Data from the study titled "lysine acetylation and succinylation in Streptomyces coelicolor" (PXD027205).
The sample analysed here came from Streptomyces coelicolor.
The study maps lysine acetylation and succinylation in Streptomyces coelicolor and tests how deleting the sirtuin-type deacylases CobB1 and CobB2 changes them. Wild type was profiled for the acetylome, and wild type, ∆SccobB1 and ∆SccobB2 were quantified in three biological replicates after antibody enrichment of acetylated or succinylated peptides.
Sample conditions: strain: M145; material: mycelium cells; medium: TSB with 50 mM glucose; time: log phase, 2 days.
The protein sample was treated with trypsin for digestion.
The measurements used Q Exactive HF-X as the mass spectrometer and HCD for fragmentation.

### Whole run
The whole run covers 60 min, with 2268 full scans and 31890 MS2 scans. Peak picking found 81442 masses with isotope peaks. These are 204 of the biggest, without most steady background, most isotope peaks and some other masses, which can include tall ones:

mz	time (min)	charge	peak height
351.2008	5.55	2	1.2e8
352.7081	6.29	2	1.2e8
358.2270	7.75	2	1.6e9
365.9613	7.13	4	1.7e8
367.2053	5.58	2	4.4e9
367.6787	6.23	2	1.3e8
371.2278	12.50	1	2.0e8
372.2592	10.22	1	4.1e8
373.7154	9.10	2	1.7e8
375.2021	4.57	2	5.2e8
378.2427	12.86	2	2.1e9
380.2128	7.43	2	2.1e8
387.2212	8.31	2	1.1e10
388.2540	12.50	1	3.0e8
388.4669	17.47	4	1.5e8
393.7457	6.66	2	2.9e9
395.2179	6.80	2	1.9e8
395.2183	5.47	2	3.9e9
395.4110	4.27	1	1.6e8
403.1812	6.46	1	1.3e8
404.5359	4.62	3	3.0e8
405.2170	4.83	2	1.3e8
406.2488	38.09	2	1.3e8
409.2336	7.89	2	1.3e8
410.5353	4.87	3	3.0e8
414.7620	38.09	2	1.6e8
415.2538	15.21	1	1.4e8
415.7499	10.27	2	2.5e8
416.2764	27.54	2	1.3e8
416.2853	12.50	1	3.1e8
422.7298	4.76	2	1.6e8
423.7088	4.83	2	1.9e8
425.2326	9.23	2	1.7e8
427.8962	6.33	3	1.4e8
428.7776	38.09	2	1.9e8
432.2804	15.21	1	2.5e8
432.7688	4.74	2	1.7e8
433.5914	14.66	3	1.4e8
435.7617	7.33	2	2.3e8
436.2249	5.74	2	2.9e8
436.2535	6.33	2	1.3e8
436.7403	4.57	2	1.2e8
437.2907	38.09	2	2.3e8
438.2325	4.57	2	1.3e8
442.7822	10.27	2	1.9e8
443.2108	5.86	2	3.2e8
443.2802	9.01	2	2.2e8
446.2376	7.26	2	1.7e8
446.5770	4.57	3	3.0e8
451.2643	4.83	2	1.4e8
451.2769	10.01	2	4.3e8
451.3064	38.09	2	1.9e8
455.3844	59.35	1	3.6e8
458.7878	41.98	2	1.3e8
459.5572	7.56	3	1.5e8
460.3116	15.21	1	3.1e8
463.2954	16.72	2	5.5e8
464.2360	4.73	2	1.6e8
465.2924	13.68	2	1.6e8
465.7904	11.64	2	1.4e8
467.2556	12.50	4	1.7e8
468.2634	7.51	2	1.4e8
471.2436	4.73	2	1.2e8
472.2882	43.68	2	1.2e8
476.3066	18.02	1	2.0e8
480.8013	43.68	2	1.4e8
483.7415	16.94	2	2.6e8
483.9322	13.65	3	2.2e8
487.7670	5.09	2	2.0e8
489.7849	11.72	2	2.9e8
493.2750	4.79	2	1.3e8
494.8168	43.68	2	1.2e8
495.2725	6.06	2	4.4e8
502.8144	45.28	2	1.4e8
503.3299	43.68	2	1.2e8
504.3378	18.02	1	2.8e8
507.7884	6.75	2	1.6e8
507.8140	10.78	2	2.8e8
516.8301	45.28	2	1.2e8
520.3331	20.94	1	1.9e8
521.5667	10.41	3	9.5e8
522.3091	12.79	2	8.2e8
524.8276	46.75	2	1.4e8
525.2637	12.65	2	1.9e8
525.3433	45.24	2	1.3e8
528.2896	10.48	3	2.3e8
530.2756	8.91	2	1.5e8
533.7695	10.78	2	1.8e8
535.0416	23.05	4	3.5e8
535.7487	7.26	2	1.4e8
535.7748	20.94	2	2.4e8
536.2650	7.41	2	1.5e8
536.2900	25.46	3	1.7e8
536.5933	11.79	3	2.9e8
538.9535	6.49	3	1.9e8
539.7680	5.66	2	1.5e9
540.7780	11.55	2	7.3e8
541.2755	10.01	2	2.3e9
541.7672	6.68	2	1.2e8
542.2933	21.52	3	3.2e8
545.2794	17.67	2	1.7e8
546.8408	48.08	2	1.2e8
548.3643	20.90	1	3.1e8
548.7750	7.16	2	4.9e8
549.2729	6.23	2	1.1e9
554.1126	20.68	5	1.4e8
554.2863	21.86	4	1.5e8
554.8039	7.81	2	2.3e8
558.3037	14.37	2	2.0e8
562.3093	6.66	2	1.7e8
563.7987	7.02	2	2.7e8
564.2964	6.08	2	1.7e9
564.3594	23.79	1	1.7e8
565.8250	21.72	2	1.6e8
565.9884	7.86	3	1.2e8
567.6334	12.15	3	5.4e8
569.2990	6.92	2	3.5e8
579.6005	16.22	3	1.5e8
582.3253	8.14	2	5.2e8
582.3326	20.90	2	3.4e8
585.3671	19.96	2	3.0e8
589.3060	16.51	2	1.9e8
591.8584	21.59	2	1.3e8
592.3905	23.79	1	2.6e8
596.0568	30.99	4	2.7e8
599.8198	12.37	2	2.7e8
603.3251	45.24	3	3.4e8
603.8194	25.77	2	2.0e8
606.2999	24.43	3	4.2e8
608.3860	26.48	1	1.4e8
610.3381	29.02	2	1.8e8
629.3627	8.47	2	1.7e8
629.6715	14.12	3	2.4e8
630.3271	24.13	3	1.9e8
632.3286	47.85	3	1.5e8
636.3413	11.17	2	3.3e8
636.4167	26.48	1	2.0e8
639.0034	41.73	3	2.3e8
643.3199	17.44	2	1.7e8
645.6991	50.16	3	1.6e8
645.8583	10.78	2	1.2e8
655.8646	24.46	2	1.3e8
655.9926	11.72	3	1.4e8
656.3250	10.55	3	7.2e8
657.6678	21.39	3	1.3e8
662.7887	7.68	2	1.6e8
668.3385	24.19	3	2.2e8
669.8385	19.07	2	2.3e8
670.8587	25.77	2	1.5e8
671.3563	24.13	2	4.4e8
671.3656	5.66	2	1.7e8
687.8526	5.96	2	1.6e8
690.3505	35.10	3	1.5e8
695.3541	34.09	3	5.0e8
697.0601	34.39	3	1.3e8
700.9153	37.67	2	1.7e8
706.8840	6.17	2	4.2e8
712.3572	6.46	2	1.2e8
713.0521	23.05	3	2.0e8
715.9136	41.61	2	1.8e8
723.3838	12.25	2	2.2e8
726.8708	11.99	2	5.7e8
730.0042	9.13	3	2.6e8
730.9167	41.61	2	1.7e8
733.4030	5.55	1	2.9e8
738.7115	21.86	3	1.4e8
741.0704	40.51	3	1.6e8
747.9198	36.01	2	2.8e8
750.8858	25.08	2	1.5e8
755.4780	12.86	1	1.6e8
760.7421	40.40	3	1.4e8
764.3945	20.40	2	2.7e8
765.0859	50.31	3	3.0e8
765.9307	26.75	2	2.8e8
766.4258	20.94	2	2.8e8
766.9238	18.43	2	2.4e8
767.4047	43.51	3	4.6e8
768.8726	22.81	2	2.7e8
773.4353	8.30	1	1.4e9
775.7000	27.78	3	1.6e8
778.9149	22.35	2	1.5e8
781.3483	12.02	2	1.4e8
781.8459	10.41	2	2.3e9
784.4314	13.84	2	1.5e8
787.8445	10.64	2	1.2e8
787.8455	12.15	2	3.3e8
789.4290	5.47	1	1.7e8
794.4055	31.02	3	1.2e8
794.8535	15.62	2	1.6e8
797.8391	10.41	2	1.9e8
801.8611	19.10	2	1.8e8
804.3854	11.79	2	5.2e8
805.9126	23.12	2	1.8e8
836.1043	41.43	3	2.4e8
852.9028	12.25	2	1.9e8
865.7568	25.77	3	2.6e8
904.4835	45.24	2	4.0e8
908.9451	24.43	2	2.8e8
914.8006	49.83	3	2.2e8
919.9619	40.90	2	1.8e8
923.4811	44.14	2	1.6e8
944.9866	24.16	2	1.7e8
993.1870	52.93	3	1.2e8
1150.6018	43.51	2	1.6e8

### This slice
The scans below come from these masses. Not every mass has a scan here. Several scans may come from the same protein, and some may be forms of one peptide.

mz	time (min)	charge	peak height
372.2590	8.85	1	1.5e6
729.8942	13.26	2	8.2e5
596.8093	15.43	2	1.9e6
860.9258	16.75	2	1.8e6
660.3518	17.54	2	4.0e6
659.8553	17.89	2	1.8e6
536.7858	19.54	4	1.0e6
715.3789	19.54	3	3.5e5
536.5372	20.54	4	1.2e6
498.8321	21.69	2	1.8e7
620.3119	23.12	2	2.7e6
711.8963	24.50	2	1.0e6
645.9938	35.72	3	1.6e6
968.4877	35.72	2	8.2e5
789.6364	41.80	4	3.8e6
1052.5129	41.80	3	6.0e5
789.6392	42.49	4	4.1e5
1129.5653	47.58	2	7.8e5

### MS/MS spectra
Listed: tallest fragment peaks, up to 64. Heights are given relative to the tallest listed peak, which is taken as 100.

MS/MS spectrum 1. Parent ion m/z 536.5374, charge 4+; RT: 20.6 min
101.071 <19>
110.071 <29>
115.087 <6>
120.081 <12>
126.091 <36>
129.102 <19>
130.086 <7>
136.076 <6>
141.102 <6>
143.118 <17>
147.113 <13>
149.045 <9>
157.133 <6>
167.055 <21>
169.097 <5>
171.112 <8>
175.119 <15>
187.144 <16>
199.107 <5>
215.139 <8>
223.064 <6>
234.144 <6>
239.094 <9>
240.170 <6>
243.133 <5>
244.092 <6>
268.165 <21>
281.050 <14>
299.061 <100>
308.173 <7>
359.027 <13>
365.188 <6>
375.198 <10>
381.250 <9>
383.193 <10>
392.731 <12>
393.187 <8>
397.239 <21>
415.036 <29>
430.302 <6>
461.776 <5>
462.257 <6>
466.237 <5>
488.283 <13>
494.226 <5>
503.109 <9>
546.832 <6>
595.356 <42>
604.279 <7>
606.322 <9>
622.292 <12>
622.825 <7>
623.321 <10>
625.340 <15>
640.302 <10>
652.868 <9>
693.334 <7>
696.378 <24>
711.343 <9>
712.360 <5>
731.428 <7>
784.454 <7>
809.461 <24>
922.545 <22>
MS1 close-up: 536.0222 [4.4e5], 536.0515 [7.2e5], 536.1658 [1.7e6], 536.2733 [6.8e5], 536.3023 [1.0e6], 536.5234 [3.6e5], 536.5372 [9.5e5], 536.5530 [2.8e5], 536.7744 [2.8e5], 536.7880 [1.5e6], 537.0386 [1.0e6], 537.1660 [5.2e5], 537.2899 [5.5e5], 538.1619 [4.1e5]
Peak identities: y(10)^2+ at 595.356, imm. K(ac)-NH3 at 126.091, imm. H at 110.071, y(6) at 696.378, y(7) at 809.461, y(8) at 922.545, y(10)^3+ at 397.239, imm. Q at 101.071, a(2) at 143.118, y(5) at 625.340, y(1) at 175.119, y(4) at 488.283, b(7)-H2O at 622.292, b(7) at 640.302, y(3) at 375.198, int. DPK(ac) at 383.193, int. PK(ac)L at 381.250, y(11)^2+ at 652.868, b(8) at 711.343, b(2) at 171.112, b(8)-H2O at 693.334, b(3) at 308.173, y(9)^2+ at 546.832, b(4) at 365.188, y(8)^2+ at 461.776, b(5) at 466.237
Peptide: IGHGTSSAQDPK(ac)LLAHLAER
Chance of being right: 99%

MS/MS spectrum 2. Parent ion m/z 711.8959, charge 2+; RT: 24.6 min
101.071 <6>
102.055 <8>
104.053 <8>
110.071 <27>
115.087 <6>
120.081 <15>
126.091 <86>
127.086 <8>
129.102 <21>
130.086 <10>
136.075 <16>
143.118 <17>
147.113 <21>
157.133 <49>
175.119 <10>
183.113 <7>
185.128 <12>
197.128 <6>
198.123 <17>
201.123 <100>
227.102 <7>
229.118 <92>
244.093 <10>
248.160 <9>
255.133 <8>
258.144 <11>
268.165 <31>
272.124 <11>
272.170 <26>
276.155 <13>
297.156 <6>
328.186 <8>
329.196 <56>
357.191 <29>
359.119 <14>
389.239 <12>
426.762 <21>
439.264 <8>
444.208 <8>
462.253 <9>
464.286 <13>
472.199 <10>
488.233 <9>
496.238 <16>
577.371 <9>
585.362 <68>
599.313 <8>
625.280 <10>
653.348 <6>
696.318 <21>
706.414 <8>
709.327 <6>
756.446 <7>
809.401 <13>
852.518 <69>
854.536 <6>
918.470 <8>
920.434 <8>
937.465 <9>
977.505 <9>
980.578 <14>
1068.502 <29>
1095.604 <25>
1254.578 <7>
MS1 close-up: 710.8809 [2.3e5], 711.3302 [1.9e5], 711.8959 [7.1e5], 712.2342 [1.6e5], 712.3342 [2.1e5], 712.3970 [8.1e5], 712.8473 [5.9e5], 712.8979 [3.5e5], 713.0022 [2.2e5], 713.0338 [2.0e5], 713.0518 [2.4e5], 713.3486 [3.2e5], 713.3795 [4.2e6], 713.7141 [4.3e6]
Peak identities: a(2) at 201.123, b(2) at 229.118, imm. K(ac)-NH3 at 126.091, y(7) at 852.518, y(5) at 585.362, y(10) at 1095.604, y(7)^2+ at 426.762, y(1) at 147.113, y(1)-H2O at 129.102, imm. K(ac) at 143.118, y(9) at 980.578, int. PK(ac)PV at 464.286, y(2) at 276.155, y(3) at 389.239, y(2)-H2O at 258.144, int. VDG at 272.124, int. DGA at 244.093, y(1)-NH3 at 130.086, int. PK(ac)PVL at 577.371, imm. E at 102.055, b(3) at 328.186, int. PK(ac)PVLE at 706.414
Peptide: DLVDGAPK(ac)PVLEK
Chance of being right: 99%

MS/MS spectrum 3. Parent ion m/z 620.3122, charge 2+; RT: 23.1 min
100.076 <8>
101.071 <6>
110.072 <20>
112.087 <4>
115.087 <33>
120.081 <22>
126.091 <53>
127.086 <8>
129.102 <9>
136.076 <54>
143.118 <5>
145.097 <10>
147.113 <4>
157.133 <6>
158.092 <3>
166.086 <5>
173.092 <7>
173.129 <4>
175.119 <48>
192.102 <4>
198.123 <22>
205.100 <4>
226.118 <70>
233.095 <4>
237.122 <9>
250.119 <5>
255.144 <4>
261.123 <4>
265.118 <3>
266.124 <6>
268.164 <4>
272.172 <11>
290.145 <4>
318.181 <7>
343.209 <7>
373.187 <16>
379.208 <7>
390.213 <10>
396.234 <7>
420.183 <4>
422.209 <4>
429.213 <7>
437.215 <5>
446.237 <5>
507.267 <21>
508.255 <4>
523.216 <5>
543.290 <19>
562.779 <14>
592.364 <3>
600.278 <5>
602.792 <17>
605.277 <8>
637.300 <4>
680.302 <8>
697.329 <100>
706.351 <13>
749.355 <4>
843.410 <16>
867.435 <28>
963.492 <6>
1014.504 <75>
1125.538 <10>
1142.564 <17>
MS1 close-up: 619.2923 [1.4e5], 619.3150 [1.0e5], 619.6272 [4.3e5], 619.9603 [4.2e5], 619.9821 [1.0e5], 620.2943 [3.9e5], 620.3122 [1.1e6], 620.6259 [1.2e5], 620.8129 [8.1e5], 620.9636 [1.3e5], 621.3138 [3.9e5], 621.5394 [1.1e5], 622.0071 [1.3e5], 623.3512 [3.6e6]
Peak identities: y(5) at 697.329, y(7) at 1014.504, b(2) at 226.118, imm. Y at 136.076, imm. K(ac)-NH3 at 126.091, y(1) at 175.119, y(6) at 867.435, imm. F at 120.081, a(2) at 198.123, b(4) at 543.290, y(8) at 1142.564, b(3) at 373.187, y(8)-H2O^2+ at 562.779, y(8)-NH3 at 1125.538, y(5)-NH3 at 680.302, int. FK(ac) at 318.181, imm. Q at 101.071, y(4) at 600.278, int. PYFD at 523.216, y(3) at 437.215, int. QFK(ac) at 446.237, imm. K(ac) at 143.118, int. PY at 261.123, y(2) at 290.145, imm. R-NH3 at 112.087, y(3)-NH3 at 420.183, int. K(ac)P at 268.164, y(1)-NH3 at 158.092
Peptide: PQFK(ac)PYFDR
Chance of being right: 99%

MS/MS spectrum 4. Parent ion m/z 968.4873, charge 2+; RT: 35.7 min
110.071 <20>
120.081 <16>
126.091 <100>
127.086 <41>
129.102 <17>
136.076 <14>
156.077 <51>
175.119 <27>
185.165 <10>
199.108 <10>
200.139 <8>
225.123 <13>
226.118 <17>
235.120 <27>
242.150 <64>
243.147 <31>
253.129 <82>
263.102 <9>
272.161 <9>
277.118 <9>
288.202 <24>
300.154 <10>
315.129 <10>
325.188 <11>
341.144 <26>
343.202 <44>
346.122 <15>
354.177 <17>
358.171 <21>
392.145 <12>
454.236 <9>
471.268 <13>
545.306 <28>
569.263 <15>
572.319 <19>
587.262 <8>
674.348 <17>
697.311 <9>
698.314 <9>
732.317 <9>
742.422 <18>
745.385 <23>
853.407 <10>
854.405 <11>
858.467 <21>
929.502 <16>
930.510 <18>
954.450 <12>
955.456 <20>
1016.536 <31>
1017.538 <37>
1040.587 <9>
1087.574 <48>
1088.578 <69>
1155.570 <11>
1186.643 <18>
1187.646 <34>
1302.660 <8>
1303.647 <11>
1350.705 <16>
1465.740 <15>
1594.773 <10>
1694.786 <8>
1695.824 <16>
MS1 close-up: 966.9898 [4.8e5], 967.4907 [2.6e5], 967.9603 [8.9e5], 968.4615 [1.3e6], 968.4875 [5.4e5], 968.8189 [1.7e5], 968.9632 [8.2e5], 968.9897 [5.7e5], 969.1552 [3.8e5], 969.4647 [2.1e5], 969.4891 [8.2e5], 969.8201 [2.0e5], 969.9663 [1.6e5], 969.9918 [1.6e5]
Peak identities: imm. K(ac)-NH3 at 126.091, b(2) at 242.150, y(11) at 1087.574, y(10) 13C at 1017.538, y(10) at 1016.536, y(5) at 545.306, y(1) at 175.119, y(2) at 288.202, y(7) at 745.385, y(8) at 858.467, y(12) at 1186.643, y(9) 13C at 930.510, y(6) at 674.348, y(9) at 929.502, int. TED at 346.122, b(5)-H2O at 569.263, imm. Y at 136.076, b(2)-NH3 at 225.123, b(3)-H2O at 325.188, int. SAL at 272.161, b(6)-H2O at 732.317, b(5) at 587.262
Peptide: AK(ac)TEDYVASALAEGAELR
Chance of being right: 99%

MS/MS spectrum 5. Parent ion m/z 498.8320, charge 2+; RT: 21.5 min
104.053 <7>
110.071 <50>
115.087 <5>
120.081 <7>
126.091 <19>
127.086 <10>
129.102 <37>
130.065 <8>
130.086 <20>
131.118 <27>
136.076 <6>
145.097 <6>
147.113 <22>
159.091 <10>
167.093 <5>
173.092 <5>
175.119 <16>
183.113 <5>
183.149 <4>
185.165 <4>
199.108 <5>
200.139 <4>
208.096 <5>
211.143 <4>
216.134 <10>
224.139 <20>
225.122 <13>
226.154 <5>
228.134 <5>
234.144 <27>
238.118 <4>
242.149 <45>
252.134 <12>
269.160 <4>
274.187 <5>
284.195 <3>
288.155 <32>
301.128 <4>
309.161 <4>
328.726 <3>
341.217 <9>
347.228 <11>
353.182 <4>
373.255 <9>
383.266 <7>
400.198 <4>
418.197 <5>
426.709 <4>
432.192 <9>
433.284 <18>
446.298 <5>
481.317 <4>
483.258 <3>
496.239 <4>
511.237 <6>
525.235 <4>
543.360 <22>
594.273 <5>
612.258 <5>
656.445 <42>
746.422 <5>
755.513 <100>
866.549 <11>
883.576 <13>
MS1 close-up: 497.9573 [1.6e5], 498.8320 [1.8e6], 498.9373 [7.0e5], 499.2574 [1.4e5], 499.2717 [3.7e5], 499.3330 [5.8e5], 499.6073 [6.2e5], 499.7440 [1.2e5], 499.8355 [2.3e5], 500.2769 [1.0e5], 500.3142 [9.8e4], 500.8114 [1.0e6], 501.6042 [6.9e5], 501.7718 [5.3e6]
Peak identities: y(6) at 755.513, b(2) at 242.149, y(5) at 656.445, y(4) at 543.360, b(2)-H2O at 224.139, imm. K(ac)-NH3 at 126.091, y(1) at 175.119, y(7) at 883.576, b(2)-NH3 at 225.122, y(7)-NH3 at 866.549, b(3) at 341.217, y(3) at 373.255, int. VIK(ac) at 383.266, y(2) at 274.187, y(5)^2+ at 328.726
Peptide: IQVIK(ac)VVR
Chance of being right: 99%

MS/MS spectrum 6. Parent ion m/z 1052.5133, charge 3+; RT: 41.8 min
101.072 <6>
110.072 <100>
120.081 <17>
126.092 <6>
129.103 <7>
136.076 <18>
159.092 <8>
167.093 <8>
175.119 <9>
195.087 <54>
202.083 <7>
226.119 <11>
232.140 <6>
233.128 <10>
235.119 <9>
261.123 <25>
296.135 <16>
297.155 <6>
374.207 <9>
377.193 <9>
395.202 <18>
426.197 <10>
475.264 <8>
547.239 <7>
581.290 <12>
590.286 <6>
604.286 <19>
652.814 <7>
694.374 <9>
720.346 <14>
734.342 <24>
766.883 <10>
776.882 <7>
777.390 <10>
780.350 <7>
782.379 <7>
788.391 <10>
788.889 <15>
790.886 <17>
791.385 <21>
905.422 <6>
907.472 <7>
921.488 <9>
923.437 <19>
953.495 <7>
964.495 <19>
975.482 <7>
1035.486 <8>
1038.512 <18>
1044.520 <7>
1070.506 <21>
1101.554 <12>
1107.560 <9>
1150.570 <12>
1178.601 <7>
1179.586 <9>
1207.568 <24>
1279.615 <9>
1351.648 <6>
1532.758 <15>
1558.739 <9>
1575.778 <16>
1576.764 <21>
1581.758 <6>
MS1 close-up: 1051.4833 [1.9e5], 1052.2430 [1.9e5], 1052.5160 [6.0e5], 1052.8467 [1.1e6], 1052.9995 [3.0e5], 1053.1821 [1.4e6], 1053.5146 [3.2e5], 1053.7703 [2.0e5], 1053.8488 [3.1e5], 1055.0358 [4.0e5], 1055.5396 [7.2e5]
Peak identities: imm. H at 110.072, b(2) at 195.087, int. PY at 261.123, b(12)^2+ at 734.342, b(10) at 1207.568, b(7)-NH3 at 791.385, b(9) at 1070.506, y(10) at 964.495, b(8) at 923.437, b(10)^2+ at 604.286, imm. Y at 136.076, b(4) at 395.202, b(13)^2+ at 790.886, imm. F at 120.081, y(15) at 1575.778, b(3) at 296.135, y(15)^2+ 13C at 788.889, b(5) at 581.290, y(11) at 1150.570, int. PQ at 226.119, y(15)^2+ at 788.391, int. PY-CO at 233.128, int. PQAE at 426.197, y(15)-NH3 at 1558.739, b(6) at 694.374, int. HP at 235.119, int. PYL at 374.207, b(4)-H2O at 377.193, y(12) at 1279.615, y(1) at 175.119, a(2) at 167.093, y(5) at 475.264, imm. W at 159.092, y(9) at 907.472, b(11)^2+ at 652.814, b(13)-NH3^2+ at 782.379, y(2) at 232.140, imm. Q at 101.072, int. PQA at 297.155, b(8)-H2O at 905.422
Peptide: HGTVWINDFHPYLPQAEWGGFGK(carb)SGVGR
Chance of being right: 85%

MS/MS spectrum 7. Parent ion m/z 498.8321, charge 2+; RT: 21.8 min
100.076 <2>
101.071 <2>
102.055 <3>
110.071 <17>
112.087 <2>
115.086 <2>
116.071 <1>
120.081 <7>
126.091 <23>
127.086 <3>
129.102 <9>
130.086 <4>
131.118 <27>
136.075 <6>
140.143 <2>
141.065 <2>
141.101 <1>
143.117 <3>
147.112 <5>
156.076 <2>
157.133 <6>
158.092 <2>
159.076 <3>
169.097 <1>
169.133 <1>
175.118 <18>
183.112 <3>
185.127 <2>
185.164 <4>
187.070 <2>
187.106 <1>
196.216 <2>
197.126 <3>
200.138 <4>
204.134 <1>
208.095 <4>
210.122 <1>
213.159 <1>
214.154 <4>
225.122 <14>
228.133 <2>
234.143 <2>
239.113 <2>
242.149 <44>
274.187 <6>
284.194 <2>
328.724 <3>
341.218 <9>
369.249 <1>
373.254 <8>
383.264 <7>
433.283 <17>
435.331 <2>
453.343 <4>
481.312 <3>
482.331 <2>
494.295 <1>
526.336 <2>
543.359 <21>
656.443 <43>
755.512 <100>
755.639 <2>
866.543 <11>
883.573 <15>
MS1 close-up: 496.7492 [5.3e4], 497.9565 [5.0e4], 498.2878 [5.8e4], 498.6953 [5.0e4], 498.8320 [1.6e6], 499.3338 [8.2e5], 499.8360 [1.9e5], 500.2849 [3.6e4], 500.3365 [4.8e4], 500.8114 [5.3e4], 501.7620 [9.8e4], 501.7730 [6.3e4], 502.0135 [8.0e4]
Same precursor as scan 5 and at about the same time. Shared peaks include scan 5's y(1), y(2), y(3), y(4), y(5), y(5)^2+, y(6) and y(7).
Peak identities: y(6) at 755.512, b(2) at 242.149, y(5) at 656.443, imm. K(ac)-NH3 at 126.091, y(4) at 543.359, y(1) at 175.118, y(7) at 883.573, b(2)-NH3 at 225.122, y(7)-NH3 at 866.543, b(3) at 341.218, y(3) at 373.254, int. VIK(ac) at 383.264, y(2) at 274.187, int. QV-CO at 200.138, int. VI-CO at 185.164, a(2) at 214.154, y(5)^2+ at 328.724, imm. K(ac) at 143.117, int. IK(ac) at 284.194, imm. Q at 101.071, int. QV at 228.133, int. VIK(ac)V at 482.331, y(1)-NH3 at 158.092, imm. R-NH3 at 112.087, y(4)-NH3 at 526.336, int. VI at 213.159, int. K(ac)VV at 369.249
Peptide: IQVIK(ac)VVR
Chance of being right: 99%

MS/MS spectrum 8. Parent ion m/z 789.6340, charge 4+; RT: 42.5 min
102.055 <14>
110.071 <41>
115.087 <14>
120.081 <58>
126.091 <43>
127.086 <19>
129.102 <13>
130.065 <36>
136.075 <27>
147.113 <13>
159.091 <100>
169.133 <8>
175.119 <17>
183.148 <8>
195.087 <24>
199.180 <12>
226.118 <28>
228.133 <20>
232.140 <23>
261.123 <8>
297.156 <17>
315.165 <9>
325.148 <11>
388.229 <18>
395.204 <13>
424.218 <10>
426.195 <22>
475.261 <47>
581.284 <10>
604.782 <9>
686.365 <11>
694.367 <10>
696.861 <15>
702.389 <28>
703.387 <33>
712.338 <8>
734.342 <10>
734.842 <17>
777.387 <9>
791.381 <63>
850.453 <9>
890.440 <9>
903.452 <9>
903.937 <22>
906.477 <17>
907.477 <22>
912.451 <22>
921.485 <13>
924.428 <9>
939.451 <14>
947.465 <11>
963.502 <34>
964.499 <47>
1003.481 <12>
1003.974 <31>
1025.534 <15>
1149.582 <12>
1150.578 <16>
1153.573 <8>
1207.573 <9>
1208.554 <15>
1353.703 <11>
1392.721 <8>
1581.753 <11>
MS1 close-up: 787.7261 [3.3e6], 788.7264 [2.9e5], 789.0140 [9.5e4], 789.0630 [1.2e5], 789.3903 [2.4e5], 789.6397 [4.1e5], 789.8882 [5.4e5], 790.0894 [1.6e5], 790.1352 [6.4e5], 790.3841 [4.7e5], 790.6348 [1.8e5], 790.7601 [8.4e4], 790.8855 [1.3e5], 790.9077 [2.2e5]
Same neutral mass as scan 6, in a different charge state. Recurring here: scan 6's b(10), b(12)^2+, y(1), y(2), y(5), y(9), y(10) and y(11).
Peak identities: imm. W at 159.091, b(7)-NH3 at 791.381, imm. F at 120.081, y(10) at 964.499, y(5) at 475.261, imm. H at 110.071, y(7) at 703.387, int. PQ at 226.118, imm. Y at 136.075, b(2) at 195.087, y(2) at 232.140, y(9) at 907.477, int. PQAE at 426.195, int. IN at 228.133, y(4) at 388.229, int. PQA at 297.156, b(12)^2+ 13C at 734.842, y(1) at 175.119, y(11) at 1150.578, imm. E at 102.055, b(4) at 395.204, b(17)^2+ at 1003.481, y(10)-NH3 at 947.465, y(7)-NH3 at 686.365, b(6) at 694.367, b(12)^2+ at 734.342, b(5) at 581.284, y(9)-NH3 at 890.440, b(10) at 1207.573, y(8) at 850.453, b(15)^2+ at 903.452, int. PY at 261.123
Peptide: HGTVWINDFHPYLPQAEWGGFGK(carb)SGVGR
Chance of being right: 90%

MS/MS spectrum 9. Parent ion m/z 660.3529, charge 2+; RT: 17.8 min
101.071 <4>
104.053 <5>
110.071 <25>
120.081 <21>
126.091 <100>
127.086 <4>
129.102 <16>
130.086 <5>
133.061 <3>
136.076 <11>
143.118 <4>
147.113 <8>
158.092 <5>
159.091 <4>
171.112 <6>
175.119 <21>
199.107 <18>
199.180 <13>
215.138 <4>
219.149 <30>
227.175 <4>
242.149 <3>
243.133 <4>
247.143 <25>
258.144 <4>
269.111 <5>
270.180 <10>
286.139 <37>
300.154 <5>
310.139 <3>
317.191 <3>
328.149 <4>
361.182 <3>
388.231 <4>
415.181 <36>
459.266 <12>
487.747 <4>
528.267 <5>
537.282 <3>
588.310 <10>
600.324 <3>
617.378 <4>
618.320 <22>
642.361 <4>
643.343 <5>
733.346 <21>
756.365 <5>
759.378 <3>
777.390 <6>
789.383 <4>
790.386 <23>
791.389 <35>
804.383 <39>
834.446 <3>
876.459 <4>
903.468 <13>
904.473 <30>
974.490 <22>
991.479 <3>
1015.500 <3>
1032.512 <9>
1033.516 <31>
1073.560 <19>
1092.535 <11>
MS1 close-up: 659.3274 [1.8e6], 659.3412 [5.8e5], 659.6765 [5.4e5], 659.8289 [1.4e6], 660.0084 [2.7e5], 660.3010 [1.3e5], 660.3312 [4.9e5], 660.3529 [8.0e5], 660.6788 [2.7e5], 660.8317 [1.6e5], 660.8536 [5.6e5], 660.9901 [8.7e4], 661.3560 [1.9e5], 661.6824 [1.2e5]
Peak identities: imm. K(ac)-NH3 at 126.091, y(1) at 175.119, a(2) at 199.180, y(9) at 1092.535, y(6) at 777.390, imm. M at 104.053, y(1)-NH3 at 158.092, imm. K(ac) at 143.118, y(7) at 876.459, b(2) at 227.175, y(6)-H2O at 759.378, y(8) at 991.479
Peptide: IITDVTK(ac)AEMR picked at isotope +1
Chance of being right: 30%

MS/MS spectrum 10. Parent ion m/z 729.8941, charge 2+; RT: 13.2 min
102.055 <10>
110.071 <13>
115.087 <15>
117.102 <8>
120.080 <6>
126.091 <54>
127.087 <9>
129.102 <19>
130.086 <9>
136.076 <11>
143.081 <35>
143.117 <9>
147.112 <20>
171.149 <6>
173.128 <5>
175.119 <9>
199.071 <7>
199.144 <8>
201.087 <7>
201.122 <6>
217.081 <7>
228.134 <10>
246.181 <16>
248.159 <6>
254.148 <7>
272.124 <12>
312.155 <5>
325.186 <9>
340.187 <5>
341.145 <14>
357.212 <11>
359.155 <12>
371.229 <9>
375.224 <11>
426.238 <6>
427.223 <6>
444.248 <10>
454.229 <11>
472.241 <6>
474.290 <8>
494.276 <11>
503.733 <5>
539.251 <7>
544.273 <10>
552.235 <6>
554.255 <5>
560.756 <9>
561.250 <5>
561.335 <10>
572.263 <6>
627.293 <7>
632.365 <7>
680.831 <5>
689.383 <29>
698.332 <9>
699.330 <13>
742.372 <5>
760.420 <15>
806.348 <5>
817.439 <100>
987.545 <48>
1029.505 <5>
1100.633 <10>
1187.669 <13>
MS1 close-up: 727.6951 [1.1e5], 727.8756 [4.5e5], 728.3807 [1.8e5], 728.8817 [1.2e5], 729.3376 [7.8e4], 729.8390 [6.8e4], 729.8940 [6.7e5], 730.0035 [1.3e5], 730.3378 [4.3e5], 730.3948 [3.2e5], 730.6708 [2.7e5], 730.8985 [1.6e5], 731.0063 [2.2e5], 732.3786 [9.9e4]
Peak identities: y(9) at 817.439, imm. K(ac)-NH3 at 126.091, y(10) at 987.545, b(2) at 143.081, y(7) at 689.383, y(1) at 147.112, y(1)-H2O at 129.102, y(2) at 246.181, a(2) at 115.087, y(8) at 760.420, b(4)-H2O at 341.145, y(12) at 1187.669, b(3) at 272.124, b(4) at 359.155, y(10)^2+ at 494.276, y(3)-H2O at 357.212, b(5)-H2O at 454.229, y(3) at 375.224, a(5) at 444.248, int. K(ac)G at 228.134, imm. E at 102.055, y(11) at 1100.633, y(1)-NH3 at 130.086, int. SLK(ac) at 371.229, imm. K(ac) at 143.117, y(4) at 474.290, y(6) at 632.365, int. AE at 201.087, int. ES-H2O at 199.071, int. ES at 217.081, int. SL at 201.122, b(5) at 472.241, int. SL-CO at 173.128
Peptide: AAESLK(ac)GAGASVEVK
Chance of being right: 99%

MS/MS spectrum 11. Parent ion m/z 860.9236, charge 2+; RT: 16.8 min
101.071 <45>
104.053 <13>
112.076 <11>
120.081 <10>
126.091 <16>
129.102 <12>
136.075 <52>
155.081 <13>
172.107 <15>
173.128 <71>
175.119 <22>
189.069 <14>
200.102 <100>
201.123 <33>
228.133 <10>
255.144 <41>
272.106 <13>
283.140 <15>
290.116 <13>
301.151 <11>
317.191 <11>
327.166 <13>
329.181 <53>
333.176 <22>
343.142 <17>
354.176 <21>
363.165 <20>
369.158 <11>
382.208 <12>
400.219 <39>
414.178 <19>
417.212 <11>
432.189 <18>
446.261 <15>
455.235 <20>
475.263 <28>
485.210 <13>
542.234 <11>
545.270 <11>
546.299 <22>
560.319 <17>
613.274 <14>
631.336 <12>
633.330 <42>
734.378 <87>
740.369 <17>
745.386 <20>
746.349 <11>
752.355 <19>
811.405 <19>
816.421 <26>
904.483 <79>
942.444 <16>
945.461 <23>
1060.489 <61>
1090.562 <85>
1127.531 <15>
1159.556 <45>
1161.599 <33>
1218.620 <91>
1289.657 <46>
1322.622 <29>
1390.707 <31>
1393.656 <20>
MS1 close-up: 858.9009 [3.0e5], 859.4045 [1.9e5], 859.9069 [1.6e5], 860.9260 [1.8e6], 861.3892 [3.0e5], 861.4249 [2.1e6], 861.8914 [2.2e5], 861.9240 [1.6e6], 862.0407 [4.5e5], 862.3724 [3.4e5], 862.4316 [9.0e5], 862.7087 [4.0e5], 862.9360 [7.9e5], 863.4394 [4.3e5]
Peak identities: b(3) at 200.102, y(12) at 1218.620, y(8) at 734.378, y(10) at 1090.562, y(9) at 904.483, y(13) at 1289.657, y(7) at 633.330, y(11) at 1161.599, y(14) at 1390.707, y(5) at 475.263, y(1) at 175.119, y(6) at 546.299, b(5)-H2O at 414.178, b(5) at 432.189, imm. K(ac)-NH3 at 126.091, a(3) at 172.107, b(8)-H2O at 613.274, int. GM at 189.069, int. GMT-H2O at 272.106, imm. M at 104.053, int. GMT at 290.116, int. WK(ac)TS at 545.270, int. TAGA at 301.151, b(7)-H2O at 542.234, y(3) at 317.191
Peptide: AAGMTAGAWK(ac)TSAGTAAR
Chance of being right: 99%

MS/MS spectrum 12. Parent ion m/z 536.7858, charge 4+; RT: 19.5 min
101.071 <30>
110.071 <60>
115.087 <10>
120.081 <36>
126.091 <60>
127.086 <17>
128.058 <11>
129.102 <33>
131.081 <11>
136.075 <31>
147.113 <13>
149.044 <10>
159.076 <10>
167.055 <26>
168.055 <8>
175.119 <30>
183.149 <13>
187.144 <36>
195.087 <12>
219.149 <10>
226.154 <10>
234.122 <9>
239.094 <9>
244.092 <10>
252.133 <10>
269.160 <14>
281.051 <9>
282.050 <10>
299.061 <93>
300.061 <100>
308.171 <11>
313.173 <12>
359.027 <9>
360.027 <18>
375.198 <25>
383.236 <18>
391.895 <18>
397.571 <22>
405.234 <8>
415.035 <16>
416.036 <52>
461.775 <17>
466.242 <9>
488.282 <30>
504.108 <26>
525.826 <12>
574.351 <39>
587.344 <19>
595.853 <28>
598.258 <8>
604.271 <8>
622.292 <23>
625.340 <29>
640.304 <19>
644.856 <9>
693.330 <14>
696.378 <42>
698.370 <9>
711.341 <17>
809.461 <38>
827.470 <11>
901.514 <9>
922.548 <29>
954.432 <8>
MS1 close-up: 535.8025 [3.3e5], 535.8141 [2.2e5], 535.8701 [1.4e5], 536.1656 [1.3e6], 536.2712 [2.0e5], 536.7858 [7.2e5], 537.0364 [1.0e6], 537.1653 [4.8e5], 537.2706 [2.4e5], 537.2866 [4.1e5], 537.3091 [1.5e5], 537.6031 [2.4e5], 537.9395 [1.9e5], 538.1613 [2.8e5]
Compared with scan 1, the neutral mass is about 0.99 Da heavier. Shared peaks include scan 1's y(1), y(3), y(4), y(5), y(6), y(7), y(8) and y(8)^2+. Moved by the same mass, divided by the ion's charge: scan 1's y(10)^2+ to 595.853, y(10)^3+ to 397.571.
Peak identities: imm. H at 110.071, y(6) at 696.378, y(7) at 809.461, y(1) at 175.119, y(4) at 488.282, imm. Q at 101.071, y(8) at 922.548, y(5) at 625.340, y(10)^2+ at 595.853, y(3) at 375.198, b(7)-H2O at 622.292, y(10)^3+ at 397.571, y(10)-NH3^2+ at 587.344, b(7) at 640.304, b(8) at 711.341, y(8)^2+ at 461.775, b(8)-H2O at 693.330, y(5)^2+ at 313.173, b(3) at 308.171, b(5) at 466.242, y(11)-NH3^2+ at 644.856, b(10) at 954.432, y(7)^2+ at 405.234
Peptide: IGHGTSSAQDPK(carb)LLAHLAER
Chance of being right: 85%

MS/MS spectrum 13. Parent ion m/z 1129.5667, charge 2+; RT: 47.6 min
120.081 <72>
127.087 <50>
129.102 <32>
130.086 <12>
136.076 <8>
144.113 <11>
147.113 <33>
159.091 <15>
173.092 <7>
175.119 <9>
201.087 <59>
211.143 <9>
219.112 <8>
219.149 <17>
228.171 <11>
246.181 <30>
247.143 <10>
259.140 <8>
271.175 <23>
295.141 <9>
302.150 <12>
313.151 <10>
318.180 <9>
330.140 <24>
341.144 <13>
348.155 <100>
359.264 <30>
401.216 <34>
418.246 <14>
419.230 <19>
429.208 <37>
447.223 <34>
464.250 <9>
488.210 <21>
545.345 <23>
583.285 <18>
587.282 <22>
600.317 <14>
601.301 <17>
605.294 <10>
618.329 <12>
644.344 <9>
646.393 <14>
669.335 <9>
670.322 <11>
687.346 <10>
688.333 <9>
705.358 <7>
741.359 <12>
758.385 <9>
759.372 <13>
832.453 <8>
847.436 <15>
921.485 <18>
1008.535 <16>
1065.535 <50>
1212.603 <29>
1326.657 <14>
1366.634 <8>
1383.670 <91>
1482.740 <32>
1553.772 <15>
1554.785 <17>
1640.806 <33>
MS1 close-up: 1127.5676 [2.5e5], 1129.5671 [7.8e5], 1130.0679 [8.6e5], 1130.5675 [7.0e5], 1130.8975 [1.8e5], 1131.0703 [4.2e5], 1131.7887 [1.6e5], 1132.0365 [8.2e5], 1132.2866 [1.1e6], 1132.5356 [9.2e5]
Peak identities: none
Peptide: no peptide assigned

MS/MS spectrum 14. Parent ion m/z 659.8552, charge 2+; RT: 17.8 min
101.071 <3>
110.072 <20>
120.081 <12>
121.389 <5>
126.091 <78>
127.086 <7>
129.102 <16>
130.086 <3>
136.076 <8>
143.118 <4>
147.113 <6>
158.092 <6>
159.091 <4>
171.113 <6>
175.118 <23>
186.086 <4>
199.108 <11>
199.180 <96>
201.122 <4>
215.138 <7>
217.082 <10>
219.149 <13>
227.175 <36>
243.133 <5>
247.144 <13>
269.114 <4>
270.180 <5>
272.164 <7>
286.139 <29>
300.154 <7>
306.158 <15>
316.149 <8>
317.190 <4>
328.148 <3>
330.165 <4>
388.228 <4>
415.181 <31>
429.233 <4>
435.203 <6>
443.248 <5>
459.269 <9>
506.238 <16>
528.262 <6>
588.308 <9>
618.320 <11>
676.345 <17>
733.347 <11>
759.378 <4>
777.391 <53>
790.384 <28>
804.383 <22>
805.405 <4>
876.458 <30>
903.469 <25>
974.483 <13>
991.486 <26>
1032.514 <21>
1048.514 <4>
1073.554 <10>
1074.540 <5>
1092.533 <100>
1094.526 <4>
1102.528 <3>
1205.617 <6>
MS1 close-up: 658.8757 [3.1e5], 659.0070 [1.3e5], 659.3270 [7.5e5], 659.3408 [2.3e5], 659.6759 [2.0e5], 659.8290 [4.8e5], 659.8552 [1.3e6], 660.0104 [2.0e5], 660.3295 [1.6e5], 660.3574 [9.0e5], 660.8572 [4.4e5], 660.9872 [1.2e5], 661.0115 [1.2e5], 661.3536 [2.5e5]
Peak identities: y(9) at 1092.533, a(2) at 199.180, imm. K(ac)-NH3 at 126.091, y(6) at 777.391, b(2) at 227.175, y(7) at 876.458, y(8) at 991.486, y(1) at 175.118, y(5) at 676.345, y(4) at 506.238, y(2) at 306.158, int. TD at 217.082, int. TDV at 316.149, int. IT at 215.138, y(3) at 435.203, y(1)-NH3 at 158.092, y(10) at 1205.617, b(4) at 443.248, imm. K(ac) at 143.118, y(6)-H2O at 759.378, int. ITDV at 429.233, y(5)-NH3^2+ at 330.165, int. VT at 201.122
Peptide: IITDVTK(ac)AEMR
Chance of being right: 99%

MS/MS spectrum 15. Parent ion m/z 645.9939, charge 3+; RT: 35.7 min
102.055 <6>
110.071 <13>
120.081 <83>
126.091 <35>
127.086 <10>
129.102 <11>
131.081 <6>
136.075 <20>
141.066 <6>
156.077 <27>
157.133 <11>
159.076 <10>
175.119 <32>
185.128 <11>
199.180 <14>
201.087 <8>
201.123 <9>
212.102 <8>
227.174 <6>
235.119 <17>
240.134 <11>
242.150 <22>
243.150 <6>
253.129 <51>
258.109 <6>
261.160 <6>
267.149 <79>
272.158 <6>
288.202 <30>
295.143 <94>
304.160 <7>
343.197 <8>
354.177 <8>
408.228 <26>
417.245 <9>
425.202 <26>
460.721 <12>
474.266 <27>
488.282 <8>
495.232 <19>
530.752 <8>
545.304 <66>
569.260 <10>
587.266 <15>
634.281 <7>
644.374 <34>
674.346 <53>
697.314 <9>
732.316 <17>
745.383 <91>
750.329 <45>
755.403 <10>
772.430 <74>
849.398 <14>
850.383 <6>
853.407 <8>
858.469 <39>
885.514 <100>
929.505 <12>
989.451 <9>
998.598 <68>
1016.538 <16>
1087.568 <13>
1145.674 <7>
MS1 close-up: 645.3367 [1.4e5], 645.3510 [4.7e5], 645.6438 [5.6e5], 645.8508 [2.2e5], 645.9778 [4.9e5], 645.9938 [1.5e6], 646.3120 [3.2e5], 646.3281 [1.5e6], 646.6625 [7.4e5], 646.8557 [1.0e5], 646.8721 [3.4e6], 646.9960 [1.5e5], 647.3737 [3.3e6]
The same neutral mass as scan 4, at another charge and at about the same time. Recurring here: that scan's y(2), y(5), y(6), y(7), y(8), y(9), y(10) and y(11).
Peak identities: y(7) at 745.383, y(5) at 545.304, y(6) at 674.346, b(6) at 750.329, y(8) at 858.469, imm. K(ac)-NH3 at 126.091, y(1) at 175.119, y(2) at 288.202, b(7)^2+ at 425.202, b(2) at 242.150, imm. Y at 136.075, b(9)-H2O^2+ at 495.232, b(6)-H2O at 732.316, y(10) at 1016.538, b(5) at 587.266, b(7) at 849.398, y(11) at 1087.568, b(8)^2+ at 460.721, y(9) at 929.505, b(5)-H2O at 569.260, b(9)-H2O at 989.451, y(3) at 417.245, y(4) at 488.282, b(3) at 343.197, b(10)-H2O^2+ at 530.752, int. SAL at 272.158, imm. E at 102.055, int. AEG at 258.109
Peptide: AK(ac)TEDYVASALAEGAELR
Chance of being right: 98%

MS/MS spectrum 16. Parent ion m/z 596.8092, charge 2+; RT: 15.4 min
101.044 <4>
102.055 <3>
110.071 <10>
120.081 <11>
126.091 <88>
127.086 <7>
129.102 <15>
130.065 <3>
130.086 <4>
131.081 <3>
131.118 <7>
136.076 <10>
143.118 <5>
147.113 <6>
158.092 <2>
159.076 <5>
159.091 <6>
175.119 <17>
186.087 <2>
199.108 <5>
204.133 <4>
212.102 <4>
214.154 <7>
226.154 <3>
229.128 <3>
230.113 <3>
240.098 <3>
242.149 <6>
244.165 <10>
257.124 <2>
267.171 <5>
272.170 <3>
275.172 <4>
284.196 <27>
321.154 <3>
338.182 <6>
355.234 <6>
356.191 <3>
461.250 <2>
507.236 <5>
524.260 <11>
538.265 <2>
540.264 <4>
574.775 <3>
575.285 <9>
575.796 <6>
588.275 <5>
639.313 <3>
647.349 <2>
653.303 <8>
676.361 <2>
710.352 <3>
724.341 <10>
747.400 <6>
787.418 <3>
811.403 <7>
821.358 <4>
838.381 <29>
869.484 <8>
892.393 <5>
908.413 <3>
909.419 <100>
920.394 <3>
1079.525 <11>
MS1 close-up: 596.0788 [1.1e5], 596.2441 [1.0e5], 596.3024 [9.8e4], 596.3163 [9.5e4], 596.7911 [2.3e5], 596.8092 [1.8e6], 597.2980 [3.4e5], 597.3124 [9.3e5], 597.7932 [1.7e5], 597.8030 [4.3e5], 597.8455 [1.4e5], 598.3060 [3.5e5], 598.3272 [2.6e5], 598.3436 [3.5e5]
Peak identities: y(7) at 909.419, imm. K(ac)-NH3 at 126.091, y(6) at 838.381, b(2) at 284.196, y(1) at 175.119, y(8) at 1079.525, y(3) at 524.260, y(5) at 724.341, imm. Y at 136.076, y(4) at 653.303, int. K(ac)A-CO at 214.154, y(2) at 338.182, imm. W at 159.091, b(3) at 355.234, int. K(ac)A at 242.149, imm. K(ac) at 143.118, b(2)-NH3 at 267.171, y(3)-NH3 at 507.236, y(7)-NH3 at 892.393, y(6)-NH3 at 821.358, y(8)^2+ at 540.264, int. K(ac)AN at 356.191, imm. E at 102.055, y(2)-NH3 at 321.154, int. ANA at 257.124, y(1)-NH3 at 158.092, int. AN at 186.087
Peptide: LK(ac)ANAEWYR
Chance of being right: 99%

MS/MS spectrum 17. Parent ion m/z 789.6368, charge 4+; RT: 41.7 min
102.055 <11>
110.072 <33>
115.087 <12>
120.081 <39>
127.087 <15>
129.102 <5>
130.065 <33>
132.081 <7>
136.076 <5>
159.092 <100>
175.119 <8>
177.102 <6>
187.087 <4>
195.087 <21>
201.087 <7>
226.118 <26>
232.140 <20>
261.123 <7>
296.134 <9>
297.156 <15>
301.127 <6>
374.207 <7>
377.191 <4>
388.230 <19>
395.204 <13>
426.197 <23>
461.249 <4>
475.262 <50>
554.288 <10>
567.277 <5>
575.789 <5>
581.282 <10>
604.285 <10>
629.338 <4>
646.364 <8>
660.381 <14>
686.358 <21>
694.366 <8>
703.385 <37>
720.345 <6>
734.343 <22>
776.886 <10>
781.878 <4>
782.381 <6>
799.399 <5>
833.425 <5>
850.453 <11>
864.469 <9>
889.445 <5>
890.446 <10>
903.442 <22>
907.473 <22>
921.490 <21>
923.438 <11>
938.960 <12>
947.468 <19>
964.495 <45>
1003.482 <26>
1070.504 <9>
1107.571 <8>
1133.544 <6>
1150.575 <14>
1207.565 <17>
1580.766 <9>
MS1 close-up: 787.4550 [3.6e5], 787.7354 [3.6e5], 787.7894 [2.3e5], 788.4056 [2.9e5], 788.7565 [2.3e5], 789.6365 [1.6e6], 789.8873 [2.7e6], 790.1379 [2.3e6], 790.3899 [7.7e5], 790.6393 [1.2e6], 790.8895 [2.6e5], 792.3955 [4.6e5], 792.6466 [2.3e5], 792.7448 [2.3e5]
Same neutral mass as scan 6, at another charge and at about the same time. The peaks in common include that scan's b(10)^2+, b(12)^2+, y(1), y(2), y(5), y(9), y(10) and y(11).
Peak identities: imm. W at 159.092, y(5) at 475.262, y(10) at 964.495, imm. F at 120.081, y(7) at 703.385, imm. H at 110.072, b(17)^2+ at 1003.482, int. PQ at 226.118, int. PQAE at 426.197, b(15)^2+ at 903.442, y(9) at 907.473, b(12)^2+ at 734.343, b(2) at 195.087, y(7)-NH3 at 686.358, y(2) at 232.140, y(10)-NH3 at 947.468, y(4) at 388.230, b(10) at 1207.565, int. PQA at 297.156, y(11) at 1150.575, b(4) at 395.204, b(16)^2+ at 938.960, b(8) at 923.438, imm. E at 102.055, y(8) at 850.453, b(10)^2+ at 604.285, y(9)-NH3 at 890.446, b(5) at 581.282, b(9) at 1070.504, b(3) at 296.134, b(13) at 1580.766, y(1) at 175.119, b(6) at 694.366, y(6) at 646.364, int. PY at 261.123, int. AE at 201.087, int. PYL at 374.207, y(11)-NH3 at 1133.544, int. WGG at 301.127, b(13)-H2O^2+ 13C at 782.381, y(8)-NH3 at 833.425, imm. Y at 136.076, y(11)-NH3^2+ at 567.277, y(11)^2+ at 575.789, b(13)-H2O^2+ at 781.878, b(4)-H2O at 377.191, y(6)-NH3 at 629.338
Peptide: HGTVWINDFHPYLPQAEWGGFGK(carb)SGVGR
Chance of being right: 90%

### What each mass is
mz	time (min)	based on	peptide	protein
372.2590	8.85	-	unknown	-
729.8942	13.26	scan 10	AAESLK(ac)GAGASVEVK	rplL
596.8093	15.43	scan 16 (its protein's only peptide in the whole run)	LK(ac)ANAEWYR	Type I polyketide synthase (Q9EX54) (rests on one peptide)
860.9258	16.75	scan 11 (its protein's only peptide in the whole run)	AAGMTAGAWK(ac)TSAGTAAR	tRNA/rRNA methyltransferase (Q9L0Q5) (rests on one peptide)
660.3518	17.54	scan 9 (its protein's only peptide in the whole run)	IITDVTK(ac)AEMR picked at isotope +1 (only a guess)	ilvC2, if the peptide is right (rests on one peptide)
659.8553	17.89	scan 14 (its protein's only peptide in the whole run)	IITDVTK(ac)AEMR	ilvC2 (rests on one peptide)
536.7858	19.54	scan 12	IGHGTSSAQDPK(carb)LLAHLAER	SCO5662
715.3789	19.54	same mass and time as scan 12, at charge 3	IGHGTSSAQDPK(carb)LLAHLAER	SCO5662
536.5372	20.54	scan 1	IGHGTSSAQDPK(ac)LLAHLAER	SCO5662
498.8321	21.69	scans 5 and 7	IQVIK(ac)VVR	rplL
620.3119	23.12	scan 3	PQFK(ac)PYFDR	SCO5662
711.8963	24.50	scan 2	DLVDGAPK(ac)PVLEK	rplL
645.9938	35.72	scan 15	AK(ac)TEDYVASALAEGAELR	gbsA
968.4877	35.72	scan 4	AK(ac)TEDYVASALAEGAELR	gbsA
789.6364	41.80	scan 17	HGTVWINDFHPYLPQAEWGGFGK(carb)SGVGR	gbsA
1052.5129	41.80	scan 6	HGTVWINDFHPYLPQAEWGGFGK(carb)SGVGR	gbsA
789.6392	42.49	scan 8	HGTVWINDFHPYLPQAEWGGFGK(carb)SGVGR	gbsA
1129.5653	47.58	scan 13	unknown	-

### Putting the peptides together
- Scans 1, 3 and 12: 2 peptides of Aminodeoxyfutalosine deaminase (SCO5662, O86737). These scans cover residues 225-233 and 266-285 of its 387 residues.
- Scans 2, 5, 7 and 10: 3 peptides of Large ribosomal subunit protein bL12 (rplL, P41102). These scans cover residues 73-80, 92-104 and 113-127 of its 127 residues.
- Scans 4, 6, 8, 15 and 17: 2 peptides of Betaine aldehyde dehydrogenase (gbsA, Q9K3J2). These scans cover residues 349-366 and 452-479 of its 509 residues.